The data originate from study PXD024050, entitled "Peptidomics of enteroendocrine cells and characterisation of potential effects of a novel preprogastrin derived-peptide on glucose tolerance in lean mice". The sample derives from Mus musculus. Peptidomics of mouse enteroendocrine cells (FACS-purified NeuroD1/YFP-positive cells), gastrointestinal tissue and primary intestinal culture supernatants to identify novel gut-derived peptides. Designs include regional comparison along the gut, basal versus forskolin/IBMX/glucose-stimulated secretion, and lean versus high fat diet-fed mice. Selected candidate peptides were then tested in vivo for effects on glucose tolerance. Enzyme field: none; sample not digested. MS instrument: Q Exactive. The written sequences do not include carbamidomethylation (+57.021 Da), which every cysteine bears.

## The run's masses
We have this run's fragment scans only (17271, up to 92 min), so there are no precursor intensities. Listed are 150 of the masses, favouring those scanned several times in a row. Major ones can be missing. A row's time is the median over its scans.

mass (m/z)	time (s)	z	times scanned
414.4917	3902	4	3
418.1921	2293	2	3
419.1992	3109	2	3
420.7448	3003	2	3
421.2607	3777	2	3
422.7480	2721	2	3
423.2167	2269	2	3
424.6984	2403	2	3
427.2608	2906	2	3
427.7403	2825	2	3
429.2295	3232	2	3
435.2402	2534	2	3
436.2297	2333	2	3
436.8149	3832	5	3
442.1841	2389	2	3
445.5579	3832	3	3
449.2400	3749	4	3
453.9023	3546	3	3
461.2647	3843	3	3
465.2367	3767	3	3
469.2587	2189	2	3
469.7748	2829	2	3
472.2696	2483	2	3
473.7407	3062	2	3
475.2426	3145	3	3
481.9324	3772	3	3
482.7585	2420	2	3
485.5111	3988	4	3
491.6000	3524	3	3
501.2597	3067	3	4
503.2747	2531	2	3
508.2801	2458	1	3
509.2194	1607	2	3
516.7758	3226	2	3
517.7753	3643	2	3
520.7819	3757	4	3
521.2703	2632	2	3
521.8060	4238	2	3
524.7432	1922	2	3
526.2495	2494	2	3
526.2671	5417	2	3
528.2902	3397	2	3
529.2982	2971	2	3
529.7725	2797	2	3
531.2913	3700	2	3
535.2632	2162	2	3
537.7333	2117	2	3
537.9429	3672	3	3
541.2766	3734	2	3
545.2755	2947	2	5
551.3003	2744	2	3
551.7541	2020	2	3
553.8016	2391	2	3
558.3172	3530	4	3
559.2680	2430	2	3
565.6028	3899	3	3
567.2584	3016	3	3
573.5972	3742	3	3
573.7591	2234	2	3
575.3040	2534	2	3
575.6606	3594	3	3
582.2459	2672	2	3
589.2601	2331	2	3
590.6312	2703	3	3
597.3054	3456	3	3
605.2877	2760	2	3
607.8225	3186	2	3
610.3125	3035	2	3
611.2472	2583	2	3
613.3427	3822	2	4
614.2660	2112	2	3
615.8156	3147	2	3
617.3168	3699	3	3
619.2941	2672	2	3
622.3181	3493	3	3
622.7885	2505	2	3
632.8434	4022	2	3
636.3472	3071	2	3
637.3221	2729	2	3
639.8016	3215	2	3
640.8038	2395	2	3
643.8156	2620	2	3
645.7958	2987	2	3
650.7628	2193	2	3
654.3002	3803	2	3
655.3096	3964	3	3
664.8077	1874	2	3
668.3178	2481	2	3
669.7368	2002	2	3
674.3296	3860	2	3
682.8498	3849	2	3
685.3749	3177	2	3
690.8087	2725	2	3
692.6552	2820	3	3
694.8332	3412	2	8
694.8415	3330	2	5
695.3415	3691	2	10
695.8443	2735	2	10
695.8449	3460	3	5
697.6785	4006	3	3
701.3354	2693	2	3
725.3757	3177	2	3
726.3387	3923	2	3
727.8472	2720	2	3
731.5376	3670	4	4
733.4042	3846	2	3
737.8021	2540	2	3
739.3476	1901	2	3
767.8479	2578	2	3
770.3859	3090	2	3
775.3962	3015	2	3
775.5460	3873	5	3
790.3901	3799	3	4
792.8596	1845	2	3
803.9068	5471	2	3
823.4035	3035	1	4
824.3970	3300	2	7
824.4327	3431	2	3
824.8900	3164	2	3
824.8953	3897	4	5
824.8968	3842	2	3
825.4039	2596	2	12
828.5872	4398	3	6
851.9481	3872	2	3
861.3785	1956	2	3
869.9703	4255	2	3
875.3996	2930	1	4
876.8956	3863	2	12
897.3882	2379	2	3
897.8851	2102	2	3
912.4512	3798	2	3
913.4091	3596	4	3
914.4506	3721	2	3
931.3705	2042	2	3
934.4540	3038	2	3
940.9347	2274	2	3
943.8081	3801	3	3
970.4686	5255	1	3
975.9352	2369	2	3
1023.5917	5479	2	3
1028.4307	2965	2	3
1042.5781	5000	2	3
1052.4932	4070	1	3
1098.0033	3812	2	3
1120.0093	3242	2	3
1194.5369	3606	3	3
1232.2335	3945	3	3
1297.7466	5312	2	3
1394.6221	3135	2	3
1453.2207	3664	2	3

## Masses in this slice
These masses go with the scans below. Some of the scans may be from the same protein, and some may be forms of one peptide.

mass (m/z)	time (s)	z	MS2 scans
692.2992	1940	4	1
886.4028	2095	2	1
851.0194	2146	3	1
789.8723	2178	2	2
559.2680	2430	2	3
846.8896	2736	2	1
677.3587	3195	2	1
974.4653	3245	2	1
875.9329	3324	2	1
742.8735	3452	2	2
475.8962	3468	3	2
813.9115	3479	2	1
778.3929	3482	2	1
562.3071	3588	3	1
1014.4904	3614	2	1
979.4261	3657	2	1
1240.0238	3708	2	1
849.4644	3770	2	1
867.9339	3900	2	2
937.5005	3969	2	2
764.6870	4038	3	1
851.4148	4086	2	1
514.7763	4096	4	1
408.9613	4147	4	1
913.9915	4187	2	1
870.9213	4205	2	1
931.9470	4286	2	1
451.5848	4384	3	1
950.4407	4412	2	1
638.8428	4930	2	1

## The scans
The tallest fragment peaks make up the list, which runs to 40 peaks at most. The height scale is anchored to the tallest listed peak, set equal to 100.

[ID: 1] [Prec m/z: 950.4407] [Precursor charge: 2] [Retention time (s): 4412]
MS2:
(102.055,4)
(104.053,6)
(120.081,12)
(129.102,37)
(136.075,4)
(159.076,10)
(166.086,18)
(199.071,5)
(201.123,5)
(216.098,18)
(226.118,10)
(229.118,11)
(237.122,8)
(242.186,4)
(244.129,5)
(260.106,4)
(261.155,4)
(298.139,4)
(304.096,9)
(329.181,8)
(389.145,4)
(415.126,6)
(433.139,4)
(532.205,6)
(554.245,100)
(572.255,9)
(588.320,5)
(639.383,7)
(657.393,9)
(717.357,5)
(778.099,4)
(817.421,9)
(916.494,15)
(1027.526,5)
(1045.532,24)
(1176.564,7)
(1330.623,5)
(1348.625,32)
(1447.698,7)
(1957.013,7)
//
Best hit: SQLKTVCVEMGDVESAF
Probability: 0.99
Protein: 4-trimethylaminobutyraldehyde dehydrogenase (Aldh9a1, Q9JLJ2)
Assigned peaks:
imm(E)	102.055
imm(M)	104.053
imm(F)	120.081
internal-SA	159.076
y1	166.086
b2-NH3	199.071
internal-TV	201.123
b2	216.098
internal-VE	229.118
y2	237.122
internal-LK	242.186
internal-VC	260.106
internal-MGD	304.096
b3	329.181
internal-CVE	389.145
internal-EMGD	433.139
b6-H2O	639.383
b6	657.393
b7	817.421
b8	916.494
b9-H2O	1027.526
b9	1045.532
b10	1176.564
b12-H2O	1330.623
b12	1348.625
b13	1447.698

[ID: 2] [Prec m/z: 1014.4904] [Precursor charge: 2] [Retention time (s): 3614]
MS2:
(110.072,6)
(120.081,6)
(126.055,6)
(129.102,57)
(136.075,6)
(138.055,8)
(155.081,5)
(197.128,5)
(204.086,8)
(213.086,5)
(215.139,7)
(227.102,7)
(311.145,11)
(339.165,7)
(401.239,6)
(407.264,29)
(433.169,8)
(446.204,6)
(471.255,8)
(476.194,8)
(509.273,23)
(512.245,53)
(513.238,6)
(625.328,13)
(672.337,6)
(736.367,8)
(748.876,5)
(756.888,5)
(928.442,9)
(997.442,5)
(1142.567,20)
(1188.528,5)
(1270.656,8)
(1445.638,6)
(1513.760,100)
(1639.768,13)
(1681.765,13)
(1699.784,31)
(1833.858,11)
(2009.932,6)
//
Best hit: ITNPGYDTENGIQLPGTTH
Probability: 0.60
Could also be: another sequence or form (confidence 0.40)
Protein: Fibronectin (Fn1, P11276), if the peptide is right
Assigned peaks:
imm(H)	110.072
imm(Y)	136.075
b2-H2O	197.128
b2	215.139
internal-PGYD	433.169
y5	512.245
y6	625.328
y7-NH3	736.367
y16-H2O	1681.765
y16	1699.784

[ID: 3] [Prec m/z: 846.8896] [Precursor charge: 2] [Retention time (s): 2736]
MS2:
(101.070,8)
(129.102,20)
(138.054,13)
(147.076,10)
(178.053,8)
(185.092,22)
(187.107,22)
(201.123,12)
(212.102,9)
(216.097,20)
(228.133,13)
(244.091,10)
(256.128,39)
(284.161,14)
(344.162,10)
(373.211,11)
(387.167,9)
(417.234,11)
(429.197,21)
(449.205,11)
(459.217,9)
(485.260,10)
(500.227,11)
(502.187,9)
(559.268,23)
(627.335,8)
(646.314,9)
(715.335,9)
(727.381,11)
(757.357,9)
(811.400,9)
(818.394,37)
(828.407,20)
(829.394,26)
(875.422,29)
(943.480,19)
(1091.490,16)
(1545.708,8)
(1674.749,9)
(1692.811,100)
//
Best hit: DVVSSNQEDAKAPTMT
Probability: 0.60
Could also be: another sequence or form (confidence 0.40)
Protein: Solute carrier family 26 member 6 (Slc26a6, Q8CIW6), if the peptide is right
Assigned peaks:
imm(Q)	101.070
a2	187.107
y4	449.205
y10	1091.490

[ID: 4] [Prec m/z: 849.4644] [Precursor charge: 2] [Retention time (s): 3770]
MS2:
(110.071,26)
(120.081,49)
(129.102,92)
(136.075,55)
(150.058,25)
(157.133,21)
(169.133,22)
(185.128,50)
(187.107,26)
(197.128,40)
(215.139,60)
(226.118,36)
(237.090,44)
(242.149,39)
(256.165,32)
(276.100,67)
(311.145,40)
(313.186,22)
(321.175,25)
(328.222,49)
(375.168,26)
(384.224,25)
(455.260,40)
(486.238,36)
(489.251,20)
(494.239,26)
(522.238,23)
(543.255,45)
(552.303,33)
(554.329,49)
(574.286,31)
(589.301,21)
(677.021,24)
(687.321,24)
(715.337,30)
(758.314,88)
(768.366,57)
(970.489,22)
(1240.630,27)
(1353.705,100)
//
Best hit: AALQAVNSVQSGNLALAA
Probability: 0.90
Protein: Polypyrimidine tract-binding protein 1 (Ptbp1, P17225)
Assigned peaks:
b3	256.165
b4	384.224
b5	455.260
b6	554.329
b13	1240.630
b14	1353.705

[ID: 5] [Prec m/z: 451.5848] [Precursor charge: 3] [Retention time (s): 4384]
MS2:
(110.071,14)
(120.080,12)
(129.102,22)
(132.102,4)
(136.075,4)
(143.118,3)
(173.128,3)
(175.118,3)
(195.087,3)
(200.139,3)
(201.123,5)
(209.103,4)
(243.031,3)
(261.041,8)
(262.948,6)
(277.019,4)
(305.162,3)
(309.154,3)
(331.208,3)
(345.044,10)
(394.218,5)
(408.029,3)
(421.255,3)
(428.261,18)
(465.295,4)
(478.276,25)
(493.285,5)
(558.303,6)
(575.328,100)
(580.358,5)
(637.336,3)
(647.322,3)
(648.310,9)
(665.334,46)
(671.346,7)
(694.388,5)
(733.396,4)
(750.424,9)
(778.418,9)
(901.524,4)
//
Best hit: KGHAVGDIPGVRF
Probability: 0.99
Protein: Small ribosomal subunit protein uS12 (Rps23, P62267)
Assigned peaks:
imm(H)	110.071
imm(F)	120.080
internal-GH	195.087
internal-HA	209.103
y2-NH3	305.162
b4	394.218
y3	421.255
a5	465.295
y4	478.276
b5	493.285
y5-NH3	558.303
y5	575.328
a7	637.336
b7-H2O	647.322
b7-NH3	648.310
b7	665.334
a8	750.424
b8	778.418

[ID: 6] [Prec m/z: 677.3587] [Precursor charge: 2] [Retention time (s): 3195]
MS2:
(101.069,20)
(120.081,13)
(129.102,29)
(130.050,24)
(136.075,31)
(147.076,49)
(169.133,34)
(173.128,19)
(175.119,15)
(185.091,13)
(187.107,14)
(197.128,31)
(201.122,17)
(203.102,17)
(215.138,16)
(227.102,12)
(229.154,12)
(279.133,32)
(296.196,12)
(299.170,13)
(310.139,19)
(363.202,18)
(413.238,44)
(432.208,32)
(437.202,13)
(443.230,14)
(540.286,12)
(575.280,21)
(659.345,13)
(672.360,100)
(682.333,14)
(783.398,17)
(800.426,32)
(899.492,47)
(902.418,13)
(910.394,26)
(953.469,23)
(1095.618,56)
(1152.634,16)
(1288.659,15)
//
Best hit: EEPVVQPSVVDR
Probability: 0.90
Protein: Perilipin-3 (Plin3, Q9DBG5)
Assigned peaks:
y1	175.119
internal-PVV	296.196
b4-H2O	437.202
y6	672.360
b6	682.333
y7-NH3	783.398
y7	800.426
y8	899.492
y10	1095.618

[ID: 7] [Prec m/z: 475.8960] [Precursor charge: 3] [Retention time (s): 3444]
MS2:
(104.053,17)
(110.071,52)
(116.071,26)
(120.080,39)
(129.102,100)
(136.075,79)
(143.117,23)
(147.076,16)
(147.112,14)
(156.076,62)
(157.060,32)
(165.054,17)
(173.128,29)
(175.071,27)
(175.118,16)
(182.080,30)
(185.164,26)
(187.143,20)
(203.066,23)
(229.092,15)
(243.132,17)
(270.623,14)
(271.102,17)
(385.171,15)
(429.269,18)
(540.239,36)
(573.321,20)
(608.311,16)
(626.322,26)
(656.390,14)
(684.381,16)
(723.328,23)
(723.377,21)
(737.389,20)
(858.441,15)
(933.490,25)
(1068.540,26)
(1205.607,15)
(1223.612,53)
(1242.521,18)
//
Best hit: SDGLRPPYPTADH
Probability: 0.99
Protein: Junction plakoglobin (Jup, Q02257)
Assigned peaks:
imm(H)	110.071
imm(Y)	136.075
y1	156.076
a2	175.071
b2	203.066
y5(2+)	270.623
y2	271.102
internal-PTAD	385.171
y5	540.239
b6-H2O	608.311
b6	626.322
b7	723.377
y11-H2O	1205.607
y11	1223.612

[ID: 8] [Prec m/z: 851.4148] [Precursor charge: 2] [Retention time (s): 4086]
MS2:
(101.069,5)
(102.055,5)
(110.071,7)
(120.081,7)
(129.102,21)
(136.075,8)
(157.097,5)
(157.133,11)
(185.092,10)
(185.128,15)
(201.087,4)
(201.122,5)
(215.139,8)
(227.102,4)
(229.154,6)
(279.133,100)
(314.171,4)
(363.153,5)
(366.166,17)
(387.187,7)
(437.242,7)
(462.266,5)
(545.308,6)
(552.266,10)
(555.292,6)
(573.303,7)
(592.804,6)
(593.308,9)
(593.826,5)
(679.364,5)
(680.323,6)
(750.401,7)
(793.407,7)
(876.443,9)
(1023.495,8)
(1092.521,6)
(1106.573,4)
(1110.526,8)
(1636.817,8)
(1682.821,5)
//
Best hit: ALEPPLEDQLTESPY
Probability: 0.90
Protein: Unconventional myosin-VIIb (Myo7b, Q99MZ6)
Assigned peaks:
imm(E)	102.055
imm(Y)	136.075
internal-SP-CO	157.097
a2	157.133
internal-SP	185.092
b2	185.128
internal-LT	215.139
internal-EP	227.102
y2	279.133
b3	314.171
y3	366.166
internal-LEPP	437.242
internal-PPLED	552.266
internal-PPLEDQ	680.323
b7	750.401
b10	1106.573

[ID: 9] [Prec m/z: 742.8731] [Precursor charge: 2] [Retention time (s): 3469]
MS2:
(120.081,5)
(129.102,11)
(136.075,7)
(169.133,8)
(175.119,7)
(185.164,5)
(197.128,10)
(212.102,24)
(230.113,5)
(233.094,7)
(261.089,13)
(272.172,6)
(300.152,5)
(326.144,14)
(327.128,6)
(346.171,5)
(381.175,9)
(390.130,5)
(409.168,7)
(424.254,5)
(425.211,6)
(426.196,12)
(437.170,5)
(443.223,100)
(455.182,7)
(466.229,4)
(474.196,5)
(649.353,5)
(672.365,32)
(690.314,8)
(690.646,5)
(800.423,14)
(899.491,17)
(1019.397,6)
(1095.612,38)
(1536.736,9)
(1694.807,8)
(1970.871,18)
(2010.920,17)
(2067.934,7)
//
Relative to scan 6, the neutral mass is about 131.03 Da heavier. Recurring here: that scan's y1, y6, y7, y8 and y10.
Best hit: MEEPVVQPSVVDR
Probability: 0.99
Protein: Perilipin-3 (Plin3, Q9DBG5)
Assigned peaks:
y1	175.119
a2	233.094
b2	261.089
b3	390.130
internal-PVVQ	424.254
y6	672.365
y7	800.423
y8	899.491
y10	1095.612

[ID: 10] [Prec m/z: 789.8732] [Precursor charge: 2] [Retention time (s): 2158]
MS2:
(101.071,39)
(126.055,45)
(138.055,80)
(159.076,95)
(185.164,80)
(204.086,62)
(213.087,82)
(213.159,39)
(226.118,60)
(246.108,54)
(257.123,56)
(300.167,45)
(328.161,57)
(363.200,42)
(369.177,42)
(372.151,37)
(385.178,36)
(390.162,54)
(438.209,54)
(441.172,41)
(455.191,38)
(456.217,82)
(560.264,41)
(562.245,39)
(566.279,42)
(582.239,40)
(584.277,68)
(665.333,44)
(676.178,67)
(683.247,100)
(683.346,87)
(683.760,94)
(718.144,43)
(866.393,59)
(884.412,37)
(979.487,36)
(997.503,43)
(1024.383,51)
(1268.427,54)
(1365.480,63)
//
Best hit: AAGGAGAQVGGSISSGSSAS
Probability: 0.90
Protein: Prelamin-A/C (Lmna, P48678)
Assigned peaks:
imm(Q)	101.071
y2-H2O	159.076
y3-H2O	246.108
b4	257.123
a5	300.167
b5	328.161
b6	385.178
y5-H2O	390.162
b7-H2O	438.209
b7	456.217
y7	582.239
b8	584.277
b9-H2O	665.333
b9	683.346
b12	884.412
b13-H2O	979.487
b13	997.503

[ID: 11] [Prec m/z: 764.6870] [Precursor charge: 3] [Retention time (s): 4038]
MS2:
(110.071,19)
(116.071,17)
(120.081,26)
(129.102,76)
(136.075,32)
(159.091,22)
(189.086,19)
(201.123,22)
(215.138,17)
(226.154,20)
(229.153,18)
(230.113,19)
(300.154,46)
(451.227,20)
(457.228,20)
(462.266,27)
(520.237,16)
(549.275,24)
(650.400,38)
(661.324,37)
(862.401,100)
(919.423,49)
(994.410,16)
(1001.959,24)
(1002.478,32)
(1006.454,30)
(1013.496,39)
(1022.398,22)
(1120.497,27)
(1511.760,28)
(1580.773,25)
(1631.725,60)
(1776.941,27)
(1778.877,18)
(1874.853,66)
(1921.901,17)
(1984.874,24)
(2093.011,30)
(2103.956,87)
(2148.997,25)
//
Best hit: STTQSRPPWMNSGPSENRPY
Probability: 0.90
Protein: Splicing factor 1 (Sf1, Q64213)
Assigned peaks:
imm(Y)	136.075
imm(W)	159.091
b2	189.086
internal-TQ	230.113
y4	549.275
b6	661.324
y7	862.401
y8	919.423
y17(2+)	1001.959
y9	1006.454
y10	1120.497
y14	1631.725
y16	1874.853
y18	2103.956

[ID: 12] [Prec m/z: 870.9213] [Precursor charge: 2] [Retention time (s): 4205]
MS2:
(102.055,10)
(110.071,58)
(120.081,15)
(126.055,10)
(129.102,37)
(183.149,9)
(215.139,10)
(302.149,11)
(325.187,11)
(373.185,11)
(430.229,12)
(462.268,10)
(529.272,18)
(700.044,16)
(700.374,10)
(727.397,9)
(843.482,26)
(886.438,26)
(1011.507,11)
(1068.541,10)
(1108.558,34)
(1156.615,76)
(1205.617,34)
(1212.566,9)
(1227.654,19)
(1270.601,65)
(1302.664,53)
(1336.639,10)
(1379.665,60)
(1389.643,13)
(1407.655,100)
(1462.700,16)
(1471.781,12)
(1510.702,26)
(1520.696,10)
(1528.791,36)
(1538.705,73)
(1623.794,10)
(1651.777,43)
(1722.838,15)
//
Best hit: SDGLRPPYPTADHMLA
Probability: 0.90
Protein: Junction plakoglobin (Jup, Q02257)
Assigned peaks:
imm(H)	110.071
b5	529.272
b8	886.438
y11	1212.566
b12	1270.601
a13	1379.665
b13-H2O	1389.643
b13	1407.655
a14	1510.702
b14-H2O	1520.696
b14	1538.705
a15	1623.794
b15	1651.777

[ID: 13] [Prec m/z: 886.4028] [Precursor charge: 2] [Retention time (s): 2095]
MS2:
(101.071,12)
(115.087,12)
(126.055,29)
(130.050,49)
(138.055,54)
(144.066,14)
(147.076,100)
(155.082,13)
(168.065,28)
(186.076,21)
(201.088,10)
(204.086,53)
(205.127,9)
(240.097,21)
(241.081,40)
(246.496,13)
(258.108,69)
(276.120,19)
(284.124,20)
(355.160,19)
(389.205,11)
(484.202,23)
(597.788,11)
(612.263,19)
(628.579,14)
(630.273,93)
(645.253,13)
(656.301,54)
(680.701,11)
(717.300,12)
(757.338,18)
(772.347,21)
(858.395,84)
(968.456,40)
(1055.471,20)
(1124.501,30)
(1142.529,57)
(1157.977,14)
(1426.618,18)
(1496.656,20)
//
Best hit: EEELDRPVSSPGEAEQ
Probability: 0.90
Protein: Zinc finger ZZ-type and EF-hand domain-containing protein 1 (Zzef1, Q5SSH7)
Assigned peaks:
imm(Q)	101.071
y1-NH3	130.050
y1	147.076
internal-PG	155.082
internal-EA	201.088
b2-H2O	241.081
y2-H2O	258.108
y2	276.120
internal-PGE	284.124
internal-PGEA	355.160
internal-PGEAE	484.202
y6-H2O	612.263
y6	630.273
y7	717.300
b6	772.347
b8	968.456
b10	1142.529

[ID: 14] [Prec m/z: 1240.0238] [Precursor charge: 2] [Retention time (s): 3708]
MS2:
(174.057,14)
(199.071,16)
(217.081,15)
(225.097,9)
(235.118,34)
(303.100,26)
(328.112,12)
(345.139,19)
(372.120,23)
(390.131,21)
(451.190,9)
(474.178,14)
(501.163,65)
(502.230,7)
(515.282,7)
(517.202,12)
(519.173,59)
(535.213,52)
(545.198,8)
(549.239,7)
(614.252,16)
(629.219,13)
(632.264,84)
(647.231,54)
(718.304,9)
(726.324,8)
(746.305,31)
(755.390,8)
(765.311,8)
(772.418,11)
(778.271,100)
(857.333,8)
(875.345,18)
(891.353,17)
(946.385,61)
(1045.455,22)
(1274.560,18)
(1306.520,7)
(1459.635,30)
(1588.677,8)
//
Best hit: [Acetyl]-MESEQMLEGQTQVAENPHSEY
Probability: 0.99
Protein: Protein dpy-30 homolog (Dpy30, Q99LT0)
Assigned peaks:
b1	174.057
internal-ES-H2O	199.071
internal-ES	217.081
internal-HS	225.097
internal-PH	235.118
b2	303.100
internal-SEQ	345.139
b3-H2O	372.120
b3	390.131
internal-PHSE	451.190
internal-ESEQ	474.178
b4-H2O	501.163
internal-EQML	502.230
y4-H2O	517.202
b4	519.173
y4	535.213
y5-H2O	614.252
b5-H2O	629.219
y5	632.264
b5	647.231
y6	746.305
b6	778.271
y7-H2O	857.333
y7	875.345
b7	891.353
y8	946.385
y9	1045.455
y11	1274.560
b11	1306.520
y13	1459.635
y14	1588.677

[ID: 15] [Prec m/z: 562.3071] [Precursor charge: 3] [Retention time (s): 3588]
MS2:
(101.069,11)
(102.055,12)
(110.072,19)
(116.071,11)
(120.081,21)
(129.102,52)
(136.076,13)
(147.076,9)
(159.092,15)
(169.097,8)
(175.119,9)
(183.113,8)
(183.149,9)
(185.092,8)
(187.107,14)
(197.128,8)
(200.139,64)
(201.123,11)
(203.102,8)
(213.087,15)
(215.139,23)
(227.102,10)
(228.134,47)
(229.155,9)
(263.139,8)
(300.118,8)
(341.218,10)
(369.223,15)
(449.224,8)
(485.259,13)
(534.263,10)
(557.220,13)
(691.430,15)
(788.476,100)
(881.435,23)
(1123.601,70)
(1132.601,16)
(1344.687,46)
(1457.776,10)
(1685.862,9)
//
Best hit: NIIPDSGAEPPPKPPR
Probability: 0.90
Protein: [F-actin]-monooxygenase MICAL1 (Mical1, Q8VDP3)
Assigned peaks:
imm(E)	102.055
y1	175.119
internal-PD-CO	185.092
a2	200.139
internal-PD	213.087
internal-EP	227.102
b2	228.134
internal-PDS	300.118
b3	341.218
y3	369.223
internal-PDSGAE	557.220
y6	691.430
y7	788.476
y11	1132.601
y13	1344.687
y14	1457.776

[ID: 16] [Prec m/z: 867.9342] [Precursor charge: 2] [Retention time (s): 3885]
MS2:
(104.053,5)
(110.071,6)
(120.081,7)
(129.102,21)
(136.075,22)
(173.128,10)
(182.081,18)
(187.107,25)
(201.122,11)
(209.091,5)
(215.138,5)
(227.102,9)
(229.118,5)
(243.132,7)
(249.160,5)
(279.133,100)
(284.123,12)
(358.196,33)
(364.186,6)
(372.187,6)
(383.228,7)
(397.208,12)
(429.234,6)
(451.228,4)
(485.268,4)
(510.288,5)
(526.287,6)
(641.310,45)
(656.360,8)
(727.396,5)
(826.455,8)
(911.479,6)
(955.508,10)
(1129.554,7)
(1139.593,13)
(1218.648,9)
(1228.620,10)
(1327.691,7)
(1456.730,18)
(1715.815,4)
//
Best hit: SVMPSPKVSDTVVEPY
Probability: 0.90
Protein: Tubulin beta-2A chain (Tubb2a, Q7TMM9) (or a close relative)
Assigned peaks:
imm(M)	104.053
imm(Y)	136.075
internal-TV-CO	173.128
y1	182.081
b2	187.107
internal-TV	201.122
internal-EP-H2O	209.091
internal-EP	227.102
internal-VE	229.118
y2	279.133
internal-TVVE	429.234
b11	1129.554
b12	1228.620
b13	1327.691
b14	1456.730

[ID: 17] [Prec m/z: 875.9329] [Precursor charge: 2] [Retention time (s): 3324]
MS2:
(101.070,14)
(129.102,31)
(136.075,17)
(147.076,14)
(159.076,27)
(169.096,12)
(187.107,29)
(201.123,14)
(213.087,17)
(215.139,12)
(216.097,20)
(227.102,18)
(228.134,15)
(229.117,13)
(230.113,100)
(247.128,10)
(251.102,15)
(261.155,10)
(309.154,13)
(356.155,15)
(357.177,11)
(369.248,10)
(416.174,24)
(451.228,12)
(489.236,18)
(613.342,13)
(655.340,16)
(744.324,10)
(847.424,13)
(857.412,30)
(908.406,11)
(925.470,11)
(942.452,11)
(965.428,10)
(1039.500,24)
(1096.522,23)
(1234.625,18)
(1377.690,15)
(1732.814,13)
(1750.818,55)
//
Best hit: SASQPALGPPPAASNSADL
Probability: 0.90
Protein: Clathrin interactor 1 (Clint1, Q99KN9)
Assigned peaks:
imm(Q)	101.070
b2	159.076
y2-H2O	229.117
internal-AAS	230.113
y2	247.128
b4-H2O	356.155
b7	655.340
y10	942.452
y11	1039.500
y12	1096.522
y15	1377.690

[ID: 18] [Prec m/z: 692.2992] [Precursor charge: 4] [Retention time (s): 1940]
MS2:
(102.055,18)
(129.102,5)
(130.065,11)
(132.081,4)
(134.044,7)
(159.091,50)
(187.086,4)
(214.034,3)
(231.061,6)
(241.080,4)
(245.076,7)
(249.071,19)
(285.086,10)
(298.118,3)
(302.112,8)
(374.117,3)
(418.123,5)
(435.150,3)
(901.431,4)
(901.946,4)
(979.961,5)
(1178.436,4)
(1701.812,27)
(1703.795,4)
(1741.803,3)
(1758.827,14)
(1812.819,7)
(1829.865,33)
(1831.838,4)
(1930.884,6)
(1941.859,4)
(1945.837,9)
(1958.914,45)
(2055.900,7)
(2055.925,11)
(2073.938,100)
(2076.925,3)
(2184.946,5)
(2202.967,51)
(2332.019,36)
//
Best hit: KSSERNTAEIREQGDGAEDEEWDD
Probability: 0.90
Protein: Arpin (Arpin, Q9D0A3)
Assigned peaks:
imm(E)	102.055
y1	134.044
imm(W)	159.091
y2-H2O	231.061
internal-ED	245.076
y2	249.071
internal-WD	302.112
internal-EDE	374.117
y3	435.150
b18(2+)	979.961
b15	1701.812
b16-NH3	1741.803
b16	1758.827
b17	1829.865
b18	1958.914
b19-H2O	2055.925
b19	2073.938
b20	2202.967
b21	2332.019

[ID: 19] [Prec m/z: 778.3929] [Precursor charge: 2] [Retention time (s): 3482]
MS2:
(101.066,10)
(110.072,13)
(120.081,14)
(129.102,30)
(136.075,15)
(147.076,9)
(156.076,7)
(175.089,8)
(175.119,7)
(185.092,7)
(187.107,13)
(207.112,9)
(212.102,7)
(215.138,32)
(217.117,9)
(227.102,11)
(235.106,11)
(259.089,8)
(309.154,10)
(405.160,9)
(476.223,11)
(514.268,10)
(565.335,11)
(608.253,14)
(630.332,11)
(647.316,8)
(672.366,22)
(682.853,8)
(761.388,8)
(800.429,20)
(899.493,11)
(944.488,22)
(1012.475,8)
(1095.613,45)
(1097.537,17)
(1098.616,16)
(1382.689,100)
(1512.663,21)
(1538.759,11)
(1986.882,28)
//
Relative to scan 9, this peptide measures about 71.04 Da heavier. Shared peaks include scan 9's y1, y6, y7, y8 and y10.
Best hit: AMEEPVVQPSVVDR
Probability: 0.90
Protein: Perilipin-3 (Plin3, Q9DBG5)
Assigned peaks:
a2	175.089
y1	175.119
y6	672.366
y7	800.429
y8	899.493
y10	1095.613

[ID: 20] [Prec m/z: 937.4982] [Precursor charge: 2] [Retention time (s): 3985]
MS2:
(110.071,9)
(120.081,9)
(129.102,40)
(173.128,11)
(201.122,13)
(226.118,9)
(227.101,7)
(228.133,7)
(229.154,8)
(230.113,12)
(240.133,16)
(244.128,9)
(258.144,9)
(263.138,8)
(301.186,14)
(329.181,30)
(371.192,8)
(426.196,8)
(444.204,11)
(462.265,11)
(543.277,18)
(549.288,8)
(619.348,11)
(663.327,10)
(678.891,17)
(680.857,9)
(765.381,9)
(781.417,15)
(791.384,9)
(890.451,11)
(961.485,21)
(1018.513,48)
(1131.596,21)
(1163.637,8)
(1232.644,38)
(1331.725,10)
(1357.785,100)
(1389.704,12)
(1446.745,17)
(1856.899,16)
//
Best hit: VTGAVDVTLGAVQNSVDKT
Probability: 0.99
Protein: Perilipin-3 (Plin3, Q9DBG5)
Assigned peaks:
a2	173.128
b2	201.122
internal-VQ	228.133
internal-TGA	230.113
b3-H2O	240.133
internal-DK	244.128
b3	258.144
a4	301.186
b4	329.181
b6	543.277
y5	549.288
y6	663.327
y7	791.384
y8	890.451
y9	961.485
y10	1018.513
y11	1131.596
y12	1232.644
y13	1331.725
y14	1446.745

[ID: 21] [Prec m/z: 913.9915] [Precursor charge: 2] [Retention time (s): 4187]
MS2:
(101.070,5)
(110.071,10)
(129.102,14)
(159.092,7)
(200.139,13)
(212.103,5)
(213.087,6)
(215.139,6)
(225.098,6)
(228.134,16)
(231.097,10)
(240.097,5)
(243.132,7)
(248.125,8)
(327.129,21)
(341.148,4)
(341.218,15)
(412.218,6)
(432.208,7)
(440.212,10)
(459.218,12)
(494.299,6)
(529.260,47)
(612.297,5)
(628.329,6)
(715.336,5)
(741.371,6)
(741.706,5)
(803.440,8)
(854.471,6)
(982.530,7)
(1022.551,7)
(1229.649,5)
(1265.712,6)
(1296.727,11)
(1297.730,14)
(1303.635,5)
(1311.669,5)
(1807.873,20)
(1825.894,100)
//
Best hit: NLIEQPIKVTEWQQT
Probability: 0.90
Protein: Junction plakoglobin (Jup, Q02257)
Assigned peaks:
imm(Q)	101.070
imm(W)	159.092
a2	200.139
b2	228.134
y2-NH3	231.097
y2	248.125
b3	341.218
y10	1229.649
b11	1265.712
Apparently also in the isolation window: KVGINYQPPTVVPGGDLA, charge 2, m/z 913.00; its peaks: y5 432.208, y6 529.260, y7 628.329, b7 803.440, y11 1022.551, b12 1296.727

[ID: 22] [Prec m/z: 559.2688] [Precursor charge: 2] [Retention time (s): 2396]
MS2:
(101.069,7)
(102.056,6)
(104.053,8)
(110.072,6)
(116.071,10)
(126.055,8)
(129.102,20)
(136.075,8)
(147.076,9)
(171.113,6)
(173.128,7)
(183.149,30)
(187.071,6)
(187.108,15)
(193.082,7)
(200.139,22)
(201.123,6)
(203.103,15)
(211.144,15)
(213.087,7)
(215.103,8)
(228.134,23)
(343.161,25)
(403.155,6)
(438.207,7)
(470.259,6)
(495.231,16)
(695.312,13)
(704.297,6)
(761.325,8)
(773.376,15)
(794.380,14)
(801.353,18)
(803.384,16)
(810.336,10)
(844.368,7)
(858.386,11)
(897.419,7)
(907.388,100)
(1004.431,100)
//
Best hit: LPPDAEGPHGQ
Probability: 0.90
Protein: Carbonyl reductase [NADPH] 1 (Cbr1, P48758)
Assigned peaks:
imm(E)	102.056
imm(H)	110.072
y1	147.076
a2	183.149
y2-NH3	187.071
b2	211.144
internal-PD	213.087
y4	438.207
y5	495.231
y7	695.312
y8	810.336
y9	907.388

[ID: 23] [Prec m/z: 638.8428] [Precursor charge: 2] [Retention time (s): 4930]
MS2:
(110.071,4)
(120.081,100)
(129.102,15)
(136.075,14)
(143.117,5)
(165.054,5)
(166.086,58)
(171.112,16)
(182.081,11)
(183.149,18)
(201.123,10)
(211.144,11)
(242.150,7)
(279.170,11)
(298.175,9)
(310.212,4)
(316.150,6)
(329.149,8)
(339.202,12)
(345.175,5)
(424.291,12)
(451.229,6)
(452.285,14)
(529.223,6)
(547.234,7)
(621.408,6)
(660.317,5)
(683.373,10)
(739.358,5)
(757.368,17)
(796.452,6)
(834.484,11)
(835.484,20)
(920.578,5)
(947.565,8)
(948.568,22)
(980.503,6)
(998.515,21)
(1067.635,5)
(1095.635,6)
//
Best hit: LGAPISSGLSDLF
Probability: 0.99
Protein: AP-1 complex subunit beta-1 (Ap1b1, O35643)
Assigned peaks:
imm(F)	120.081
a2	143.117
y1	166.086
b2	171.112
internal-PI-CO	183.149
internal-IS	201.123
internal-PI	211.144
b3	242.150
y2	279.170
internal-PIS	298.175
internal-LSD	316.150
b4	339.202
internal-ISSG	345.175
a5	424.291
b5	452.285
b8	683.373
b9	796.452
b11-H2O	980.503
b11	998.515

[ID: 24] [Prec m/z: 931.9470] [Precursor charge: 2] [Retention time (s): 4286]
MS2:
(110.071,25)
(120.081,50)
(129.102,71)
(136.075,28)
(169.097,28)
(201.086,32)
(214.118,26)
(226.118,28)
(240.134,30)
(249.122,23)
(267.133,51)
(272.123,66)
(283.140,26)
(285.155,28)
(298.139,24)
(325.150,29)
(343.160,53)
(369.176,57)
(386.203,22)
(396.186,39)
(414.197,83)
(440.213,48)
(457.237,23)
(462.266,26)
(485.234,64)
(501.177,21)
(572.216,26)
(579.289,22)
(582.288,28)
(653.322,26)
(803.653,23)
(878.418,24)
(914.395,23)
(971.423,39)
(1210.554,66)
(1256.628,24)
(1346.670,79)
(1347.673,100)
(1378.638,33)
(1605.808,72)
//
Best hit: AEAAAAPAPAAGPGQMSFTF
Probability: 0.90
Protein: ATP synthase F(1) complex subunit delta, mitochondrial (Atp5f1d, Q9D3D9)
Assigned peaks:
imm(F)	120.081
internal-AP	169.097
b2	201.086
internal-AAA	214.118
internal-AGP	226.118
internal-AAP	240.134
y2-H2O	249.122
y2	267.133
b3	272.123
internal-PGQ	283.140
internal-AAAA	285.155
b4-H2O	325.150
b4	343.160
a5	386.203
b5-H2O	396.186
b5	414.197
a6	457.237
b6	485.234
b7	582.288
b8	653.322
y9	971.423
y12	1210.554
y14	1378.638

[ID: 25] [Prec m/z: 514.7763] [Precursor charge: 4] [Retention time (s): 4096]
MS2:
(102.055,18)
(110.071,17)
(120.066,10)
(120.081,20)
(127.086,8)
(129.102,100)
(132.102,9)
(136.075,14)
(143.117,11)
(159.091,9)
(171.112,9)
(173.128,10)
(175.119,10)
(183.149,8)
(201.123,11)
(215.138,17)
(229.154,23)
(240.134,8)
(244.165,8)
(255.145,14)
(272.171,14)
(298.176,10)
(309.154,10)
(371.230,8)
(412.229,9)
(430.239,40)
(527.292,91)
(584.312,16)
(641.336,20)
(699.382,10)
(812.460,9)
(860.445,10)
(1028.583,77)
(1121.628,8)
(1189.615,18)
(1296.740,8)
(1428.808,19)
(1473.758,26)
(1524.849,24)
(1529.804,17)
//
Best hit: KAMIEKLEKEGSAGGPGTPR
Probability: 0.90
Protein: Smoothelin (Smtn, Q921U8)
Assigned peaks:
imm(E)	102.055
y1	175.119
y2-NH3	255.145
y2	272.171
internal-IEK	371.230
y4-H2O	412.229
y4	430.239
y5	527.292
y6	584.312
y7	641.336
b13-H2O(2+)	699.382
b15	1529.804

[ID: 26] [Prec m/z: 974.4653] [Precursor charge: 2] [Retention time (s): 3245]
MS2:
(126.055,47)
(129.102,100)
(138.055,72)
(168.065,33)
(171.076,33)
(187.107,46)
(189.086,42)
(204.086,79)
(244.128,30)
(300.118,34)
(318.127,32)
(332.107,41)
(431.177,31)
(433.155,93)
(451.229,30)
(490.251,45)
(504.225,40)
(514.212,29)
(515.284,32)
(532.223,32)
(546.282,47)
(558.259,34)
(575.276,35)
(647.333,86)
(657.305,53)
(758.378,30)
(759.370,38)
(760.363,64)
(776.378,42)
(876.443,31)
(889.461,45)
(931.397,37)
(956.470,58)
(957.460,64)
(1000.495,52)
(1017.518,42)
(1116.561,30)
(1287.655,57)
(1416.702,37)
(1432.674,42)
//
Best hit: TSEDVEGNVQLETGDKIN
Probability: 0.99
Protein: Cold shock domain-containing protein E1 (Csde1, Q91W50)
Assigned peaks:
b2-H2O	171.076
b2	189.086
internal-DK	244.128
b3-H2O	300.118
b3	318.127
internal-SED	332.107
internal-SEDV	431.177
b4	433.155
a5	504.225
b5-H2O	514.212
b5	532.223
y5	546.282
y6	647.333
y14(2+)	758.378
y7	776.378
y8	889.461
b9	931.397
y9-NH3	1000.495
y9	1017.518
y12	1287.655
y13	1416.702

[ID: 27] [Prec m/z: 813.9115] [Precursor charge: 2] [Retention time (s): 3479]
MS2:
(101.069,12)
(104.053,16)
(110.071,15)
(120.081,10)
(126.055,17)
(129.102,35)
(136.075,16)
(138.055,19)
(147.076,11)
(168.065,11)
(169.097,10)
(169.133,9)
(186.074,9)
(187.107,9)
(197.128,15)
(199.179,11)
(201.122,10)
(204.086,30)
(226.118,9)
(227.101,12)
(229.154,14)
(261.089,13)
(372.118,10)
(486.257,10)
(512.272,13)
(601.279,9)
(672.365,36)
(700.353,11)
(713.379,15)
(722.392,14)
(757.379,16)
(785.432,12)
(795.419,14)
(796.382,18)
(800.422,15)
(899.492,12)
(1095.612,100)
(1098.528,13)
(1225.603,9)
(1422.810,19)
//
Relative to scan 19, the neutral mass is about 71.04 Da heavier. Recurring here: that scan's y6, y7, y8 and y10.
Best hit: AAMEEPVVQPSVVDR
Probability: 0.90
Protein: Perilipin-3 (Plin3, Q9DBG5)
Assigned peaks:
imm(M)	104.053
y6	672.365
y7	800.422
y8	899.492
y10	1095.612

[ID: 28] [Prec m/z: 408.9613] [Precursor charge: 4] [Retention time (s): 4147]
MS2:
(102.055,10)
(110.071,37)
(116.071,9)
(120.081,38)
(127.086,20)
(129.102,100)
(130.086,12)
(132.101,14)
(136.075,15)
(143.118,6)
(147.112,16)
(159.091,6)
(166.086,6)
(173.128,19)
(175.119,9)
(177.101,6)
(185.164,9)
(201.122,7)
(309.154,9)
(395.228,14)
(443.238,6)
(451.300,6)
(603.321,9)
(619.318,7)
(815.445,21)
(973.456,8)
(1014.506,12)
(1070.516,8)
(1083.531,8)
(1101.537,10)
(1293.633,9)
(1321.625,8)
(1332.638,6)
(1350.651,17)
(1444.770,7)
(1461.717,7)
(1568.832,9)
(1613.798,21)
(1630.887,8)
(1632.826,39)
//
Best hit: GPKGFGRGGAESHTFK
Probability: 0.90
Protein: Cysteine-rich protein 1 (Crip1, P63254)
Assigned peaks:
imm(E)	102.055
imm(H)	110.071
imm(F)	120.081
a2	127.086
y1-H2O	129.102
y1-NH3	130.086
y1	147.112
y3	395.228
b10(2+)	443.238
y5	619.318
b11	1014.506
b12-H2O	1083.531
b12	1101.537
y12	1293.633
b14-H2O	1321.625
y13-H2O	1332.638
y13	1350.651
y14-NH3	1461.717
prec	1632.826

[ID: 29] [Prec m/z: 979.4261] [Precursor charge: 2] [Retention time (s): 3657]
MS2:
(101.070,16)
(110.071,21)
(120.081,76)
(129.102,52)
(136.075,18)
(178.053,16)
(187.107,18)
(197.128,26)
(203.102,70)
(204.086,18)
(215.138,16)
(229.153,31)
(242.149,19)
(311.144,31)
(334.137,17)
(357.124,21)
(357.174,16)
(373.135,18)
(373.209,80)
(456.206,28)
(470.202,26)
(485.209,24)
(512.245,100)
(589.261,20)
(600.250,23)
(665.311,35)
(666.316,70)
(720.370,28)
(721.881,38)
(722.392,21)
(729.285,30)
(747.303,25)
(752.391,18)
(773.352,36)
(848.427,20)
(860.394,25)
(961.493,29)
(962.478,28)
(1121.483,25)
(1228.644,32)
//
Best hit: DAFGQSSGSSNFGGFPTASH
Probability: 0.60
Could also be: another sequence or form (confidence 0.40)
Protein: Arf-GAP domain and FG repeat-containing protein 1 (Agfg1, Q8K2K6), if the peptide is right
Assigned peaks:
imm(Q)	101.070
imm(H)	110.071
imm(F)	120.081
b3	334.137
internal-PTAS	357.174
y5	512.245
y8	773.352
y11	1121.483

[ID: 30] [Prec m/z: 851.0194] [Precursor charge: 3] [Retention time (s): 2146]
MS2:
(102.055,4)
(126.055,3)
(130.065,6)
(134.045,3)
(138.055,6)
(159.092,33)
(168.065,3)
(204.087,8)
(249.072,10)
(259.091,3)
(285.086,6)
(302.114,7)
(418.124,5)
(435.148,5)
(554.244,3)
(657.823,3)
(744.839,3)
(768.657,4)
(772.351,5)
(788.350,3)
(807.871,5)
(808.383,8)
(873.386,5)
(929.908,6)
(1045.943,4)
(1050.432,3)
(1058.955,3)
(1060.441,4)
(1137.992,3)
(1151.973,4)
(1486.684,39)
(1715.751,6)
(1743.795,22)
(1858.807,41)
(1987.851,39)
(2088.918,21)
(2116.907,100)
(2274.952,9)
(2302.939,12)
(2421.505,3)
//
Relative to scan 18, this peptide measures about 215.13 Da lighter. Shared peaks include scan 18's y1, y2 and y3. Shifted by that mass: that scan's b15 to 1486.684 (b13 here), b18 to 1743.795 (b16 here), b19 to 1858.807 (b17 here), b20 to 1987.851 (b18 here), b21 to 2116.907 (b19 here).
Best hit: SERNTAEIREQGDGAEDEEWDD
Probability: 0.99
Protein: Arpin (Arpin, Q9D0A3)
Assigned peaks:
imm(E)	102.055
y1	134.045
imm(W)	159.092
y2	249.072
internal-EE	259.091
internal-WD	302.114
y3	435.148
b11(2+)	657.823
b14(2+)	772.351
b7	788.350
b15(2+)	807.871
b17(2+)	929.908
b19-NH3(2+)	1050.432
b19(2+)	1058.955
b20(2+)	1151.973
b13	1486.684
b16	1743.795
b17	1858.807
b18	1987.851
b19	2116.907
b20	2302.939

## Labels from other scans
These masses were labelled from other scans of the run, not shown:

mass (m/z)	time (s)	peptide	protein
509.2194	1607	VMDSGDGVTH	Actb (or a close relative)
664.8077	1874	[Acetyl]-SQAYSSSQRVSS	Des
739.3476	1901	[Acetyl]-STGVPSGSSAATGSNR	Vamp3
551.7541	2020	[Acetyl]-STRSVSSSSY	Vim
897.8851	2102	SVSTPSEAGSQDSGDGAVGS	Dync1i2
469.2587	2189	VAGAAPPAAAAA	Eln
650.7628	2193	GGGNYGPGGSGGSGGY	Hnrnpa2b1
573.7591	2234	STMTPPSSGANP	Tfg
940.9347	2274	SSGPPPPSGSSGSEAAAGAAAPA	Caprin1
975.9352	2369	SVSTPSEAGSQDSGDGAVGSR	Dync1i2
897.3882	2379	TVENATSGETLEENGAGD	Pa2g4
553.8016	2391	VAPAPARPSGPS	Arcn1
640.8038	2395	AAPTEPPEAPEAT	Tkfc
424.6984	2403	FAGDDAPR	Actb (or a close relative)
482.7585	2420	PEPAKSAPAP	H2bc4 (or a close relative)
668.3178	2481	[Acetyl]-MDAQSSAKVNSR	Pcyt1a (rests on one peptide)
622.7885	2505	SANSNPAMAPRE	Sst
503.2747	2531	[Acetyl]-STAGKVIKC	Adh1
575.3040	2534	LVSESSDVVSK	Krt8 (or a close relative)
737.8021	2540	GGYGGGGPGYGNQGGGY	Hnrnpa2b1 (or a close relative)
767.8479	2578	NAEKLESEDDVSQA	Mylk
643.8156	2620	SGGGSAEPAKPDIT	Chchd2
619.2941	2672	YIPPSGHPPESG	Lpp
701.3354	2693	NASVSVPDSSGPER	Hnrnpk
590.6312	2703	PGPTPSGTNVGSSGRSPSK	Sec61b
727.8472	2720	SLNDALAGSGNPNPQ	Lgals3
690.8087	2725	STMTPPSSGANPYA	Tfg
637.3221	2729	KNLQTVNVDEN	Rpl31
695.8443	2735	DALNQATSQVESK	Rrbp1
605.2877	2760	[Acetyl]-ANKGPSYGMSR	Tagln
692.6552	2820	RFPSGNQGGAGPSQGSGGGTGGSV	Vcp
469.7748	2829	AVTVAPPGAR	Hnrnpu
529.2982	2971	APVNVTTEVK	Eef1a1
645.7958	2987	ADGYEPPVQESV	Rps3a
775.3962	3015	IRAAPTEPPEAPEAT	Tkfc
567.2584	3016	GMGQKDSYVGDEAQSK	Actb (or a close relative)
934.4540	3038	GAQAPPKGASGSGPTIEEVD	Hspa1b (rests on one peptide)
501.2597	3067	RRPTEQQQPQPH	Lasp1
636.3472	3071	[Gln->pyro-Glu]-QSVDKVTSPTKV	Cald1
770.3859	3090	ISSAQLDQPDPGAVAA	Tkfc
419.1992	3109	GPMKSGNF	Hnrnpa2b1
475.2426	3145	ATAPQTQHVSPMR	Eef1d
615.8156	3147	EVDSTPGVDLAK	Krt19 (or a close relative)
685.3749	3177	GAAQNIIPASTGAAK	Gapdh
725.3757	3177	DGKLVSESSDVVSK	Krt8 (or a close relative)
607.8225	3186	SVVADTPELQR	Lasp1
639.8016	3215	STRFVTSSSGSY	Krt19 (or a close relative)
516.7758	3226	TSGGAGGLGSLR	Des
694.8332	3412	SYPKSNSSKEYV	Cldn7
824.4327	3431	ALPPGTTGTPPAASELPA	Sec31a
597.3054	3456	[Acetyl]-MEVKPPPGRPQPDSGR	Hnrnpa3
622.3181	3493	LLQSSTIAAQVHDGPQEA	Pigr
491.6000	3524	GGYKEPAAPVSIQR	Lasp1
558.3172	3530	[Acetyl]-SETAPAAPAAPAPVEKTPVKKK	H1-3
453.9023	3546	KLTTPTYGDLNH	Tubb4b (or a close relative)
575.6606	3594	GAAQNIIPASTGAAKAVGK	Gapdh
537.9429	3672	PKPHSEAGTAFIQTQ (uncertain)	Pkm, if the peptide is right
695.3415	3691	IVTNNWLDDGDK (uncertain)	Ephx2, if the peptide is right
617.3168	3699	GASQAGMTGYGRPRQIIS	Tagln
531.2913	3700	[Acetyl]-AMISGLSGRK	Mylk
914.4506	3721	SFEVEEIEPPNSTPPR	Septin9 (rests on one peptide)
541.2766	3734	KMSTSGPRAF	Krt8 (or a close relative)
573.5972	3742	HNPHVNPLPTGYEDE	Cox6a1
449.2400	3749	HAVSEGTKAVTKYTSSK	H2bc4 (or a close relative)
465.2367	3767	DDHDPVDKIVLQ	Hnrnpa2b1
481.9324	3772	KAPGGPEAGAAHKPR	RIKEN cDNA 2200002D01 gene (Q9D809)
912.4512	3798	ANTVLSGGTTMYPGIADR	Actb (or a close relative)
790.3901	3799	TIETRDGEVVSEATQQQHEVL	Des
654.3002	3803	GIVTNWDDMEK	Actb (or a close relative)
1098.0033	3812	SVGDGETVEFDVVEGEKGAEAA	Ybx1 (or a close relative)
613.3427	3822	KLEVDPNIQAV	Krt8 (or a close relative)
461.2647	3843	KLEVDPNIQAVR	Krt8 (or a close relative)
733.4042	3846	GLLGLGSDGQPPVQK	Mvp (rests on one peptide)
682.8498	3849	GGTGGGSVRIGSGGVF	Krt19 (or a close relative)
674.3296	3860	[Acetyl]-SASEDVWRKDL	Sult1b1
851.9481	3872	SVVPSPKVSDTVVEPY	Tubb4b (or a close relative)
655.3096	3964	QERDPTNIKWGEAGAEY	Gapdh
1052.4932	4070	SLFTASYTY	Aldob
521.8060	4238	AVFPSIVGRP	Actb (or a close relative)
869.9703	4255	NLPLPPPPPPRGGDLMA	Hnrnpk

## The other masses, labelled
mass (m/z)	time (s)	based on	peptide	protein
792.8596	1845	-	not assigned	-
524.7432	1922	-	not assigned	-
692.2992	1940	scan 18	KSSERNTAEIREQGDGAEDEEWDD	Arpin
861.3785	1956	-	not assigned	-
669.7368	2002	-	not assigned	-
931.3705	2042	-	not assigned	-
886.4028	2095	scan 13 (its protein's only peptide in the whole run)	EEELDRPVSSPGEAEQ	Zzef1 (rests on one peptide)
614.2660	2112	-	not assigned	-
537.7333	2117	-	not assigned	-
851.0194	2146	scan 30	SERNTAEIREQGDGAEDEEWDD	Arpin
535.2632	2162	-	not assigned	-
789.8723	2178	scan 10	AAGGAGAQVGGSISSGSSAS	Lmna
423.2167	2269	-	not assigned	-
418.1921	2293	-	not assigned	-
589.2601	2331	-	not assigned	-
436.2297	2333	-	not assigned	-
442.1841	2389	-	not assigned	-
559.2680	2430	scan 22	LPPDAEGPHGQ	Cbr1
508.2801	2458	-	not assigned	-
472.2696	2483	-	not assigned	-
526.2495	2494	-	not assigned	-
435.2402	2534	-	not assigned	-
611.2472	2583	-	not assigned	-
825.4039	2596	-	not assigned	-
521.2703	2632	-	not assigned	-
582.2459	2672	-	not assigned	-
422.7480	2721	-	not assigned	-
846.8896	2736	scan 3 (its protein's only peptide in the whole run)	DVVSSNQEDAKAPTMT (uncertain)	Slc26a6, if the peptide is right (rests on one peptide)
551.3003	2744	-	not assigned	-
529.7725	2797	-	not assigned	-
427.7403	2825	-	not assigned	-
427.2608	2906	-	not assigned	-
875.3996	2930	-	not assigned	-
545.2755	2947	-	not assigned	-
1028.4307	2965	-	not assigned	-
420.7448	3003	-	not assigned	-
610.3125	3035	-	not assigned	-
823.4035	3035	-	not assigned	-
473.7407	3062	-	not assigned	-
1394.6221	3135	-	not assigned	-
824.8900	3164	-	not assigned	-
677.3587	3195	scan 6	EEPVVQPSVVDR	Plin3
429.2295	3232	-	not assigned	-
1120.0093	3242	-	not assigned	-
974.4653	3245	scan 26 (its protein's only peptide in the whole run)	TSEDVEGNVQLETGDKIN	Csde1 (rests on one peptide)
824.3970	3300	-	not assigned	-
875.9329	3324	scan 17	SASQPALGPPPAASNSADL	Clint1
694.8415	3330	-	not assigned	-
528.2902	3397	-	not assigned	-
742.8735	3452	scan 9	MEEPVVQPSVVDR	Plin3
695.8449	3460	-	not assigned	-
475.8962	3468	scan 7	SDGLRPPYPTADH	Jup
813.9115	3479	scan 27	AAMEEPVVQPSVVDR	Plin3
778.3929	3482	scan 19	AMEEPVVQPSVVDR	Plin3
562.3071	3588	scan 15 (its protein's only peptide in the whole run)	NIIPDSGAEPPPKPPR	Mical1 (rests on one peptide)
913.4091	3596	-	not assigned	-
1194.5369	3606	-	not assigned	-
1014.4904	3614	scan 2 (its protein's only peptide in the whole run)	ITNPGYDTENGIQLPGTTH (uncertain)	Fn1, if the peptide is right (rests on one peptide)
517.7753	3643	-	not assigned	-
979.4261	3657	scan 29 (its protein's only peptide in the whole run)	DAFGQSSGSSNFGGFPTASH (uncertain)	Agfg1, if the peptide is right (rests on one peptide)
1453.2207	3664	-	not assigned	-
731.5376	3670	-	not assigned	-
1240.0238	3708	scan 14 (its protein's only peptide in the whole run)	[Acetyl]-MESEQMLEGQTQVAENPHSEY	Dpy30 (rests on one peptide)
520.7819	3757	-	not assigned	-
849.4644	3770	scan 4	AALQAVNSVQSGNLALAA	Ptbp1
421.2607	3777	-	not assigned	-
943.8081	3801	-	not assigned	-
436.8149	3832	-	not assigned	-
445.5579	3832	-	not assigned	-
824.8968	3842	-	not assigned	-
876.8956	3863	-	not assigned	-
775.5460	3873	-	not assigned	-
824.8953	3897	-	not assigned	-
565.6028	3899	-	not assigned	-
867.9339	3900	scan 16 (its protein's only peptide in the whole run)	SVMPSPKVSDTVVEPY	Tubb2a (or a close relative) (rests on one peptide)
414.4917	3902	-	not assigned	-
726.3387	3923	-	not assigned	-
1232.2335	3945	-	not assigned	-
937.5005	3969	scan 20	VTGAVDVTLGAVQNSVDKT	Plin3
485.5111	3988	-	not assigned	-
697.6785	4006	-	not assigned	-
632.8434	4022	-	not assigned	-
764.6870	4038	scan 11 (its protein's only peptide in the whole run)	STTQSRPPWMNSGPSENRPY	Sf1 (rests on one peptide)
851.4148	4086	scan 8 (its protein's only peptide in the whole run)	ALEPPLEDQLTESPY	Myo7b (rests on one peptide)
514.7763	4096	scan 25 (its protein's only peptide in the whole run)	KAMIEKLEKEGSAGGPGTPR	Smtn (rests on one peptide)
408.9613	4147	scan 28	GPKGFGRGGAESHTFK	Crip1
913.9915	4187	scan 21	NLIEQPIKVTEWQQT	Jup
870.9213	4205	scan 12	SDGLRPPYPTADHMLA	Jup
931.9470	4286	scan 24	AEAAAAPAPAAGPGQMSFTF	Atp5f1d
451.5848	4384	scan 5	KGHAVGDIPGVRF	Rps23
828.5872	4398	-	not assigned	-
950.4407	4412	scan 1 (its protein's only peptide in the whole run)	SQLKTVCVEMGDVESAF	Aldh9a1 (rests on one peptide)
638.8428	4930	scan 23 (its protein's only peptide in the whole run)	LGAPISSGLSDLF	Ap1b1 (rests on one peptide)
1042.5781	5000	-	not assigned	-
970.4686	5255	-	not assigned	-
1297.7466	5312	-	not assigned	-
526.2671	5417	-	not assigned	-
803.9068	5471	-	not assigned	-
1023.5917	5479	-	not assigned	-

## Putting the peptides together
- Scans 6, 9, 19, 20 and 27: 5 peptides of Perilipin-3 (Plin3, Q9DBG5). These scans cover residues 14-28 and 151-169 of its 437 residues.
- Scans 7, 12 and 21: 3 peptides of Junction plakoglobin (Jup, Q02257). These scans cover residues 5-19 and 730-745 of its 745 residues.
- Scans 18 and 30: 2 peptides of Arpin (Arpin, Q9D0A3). These scans cover residues 203-226 of its 226 residues.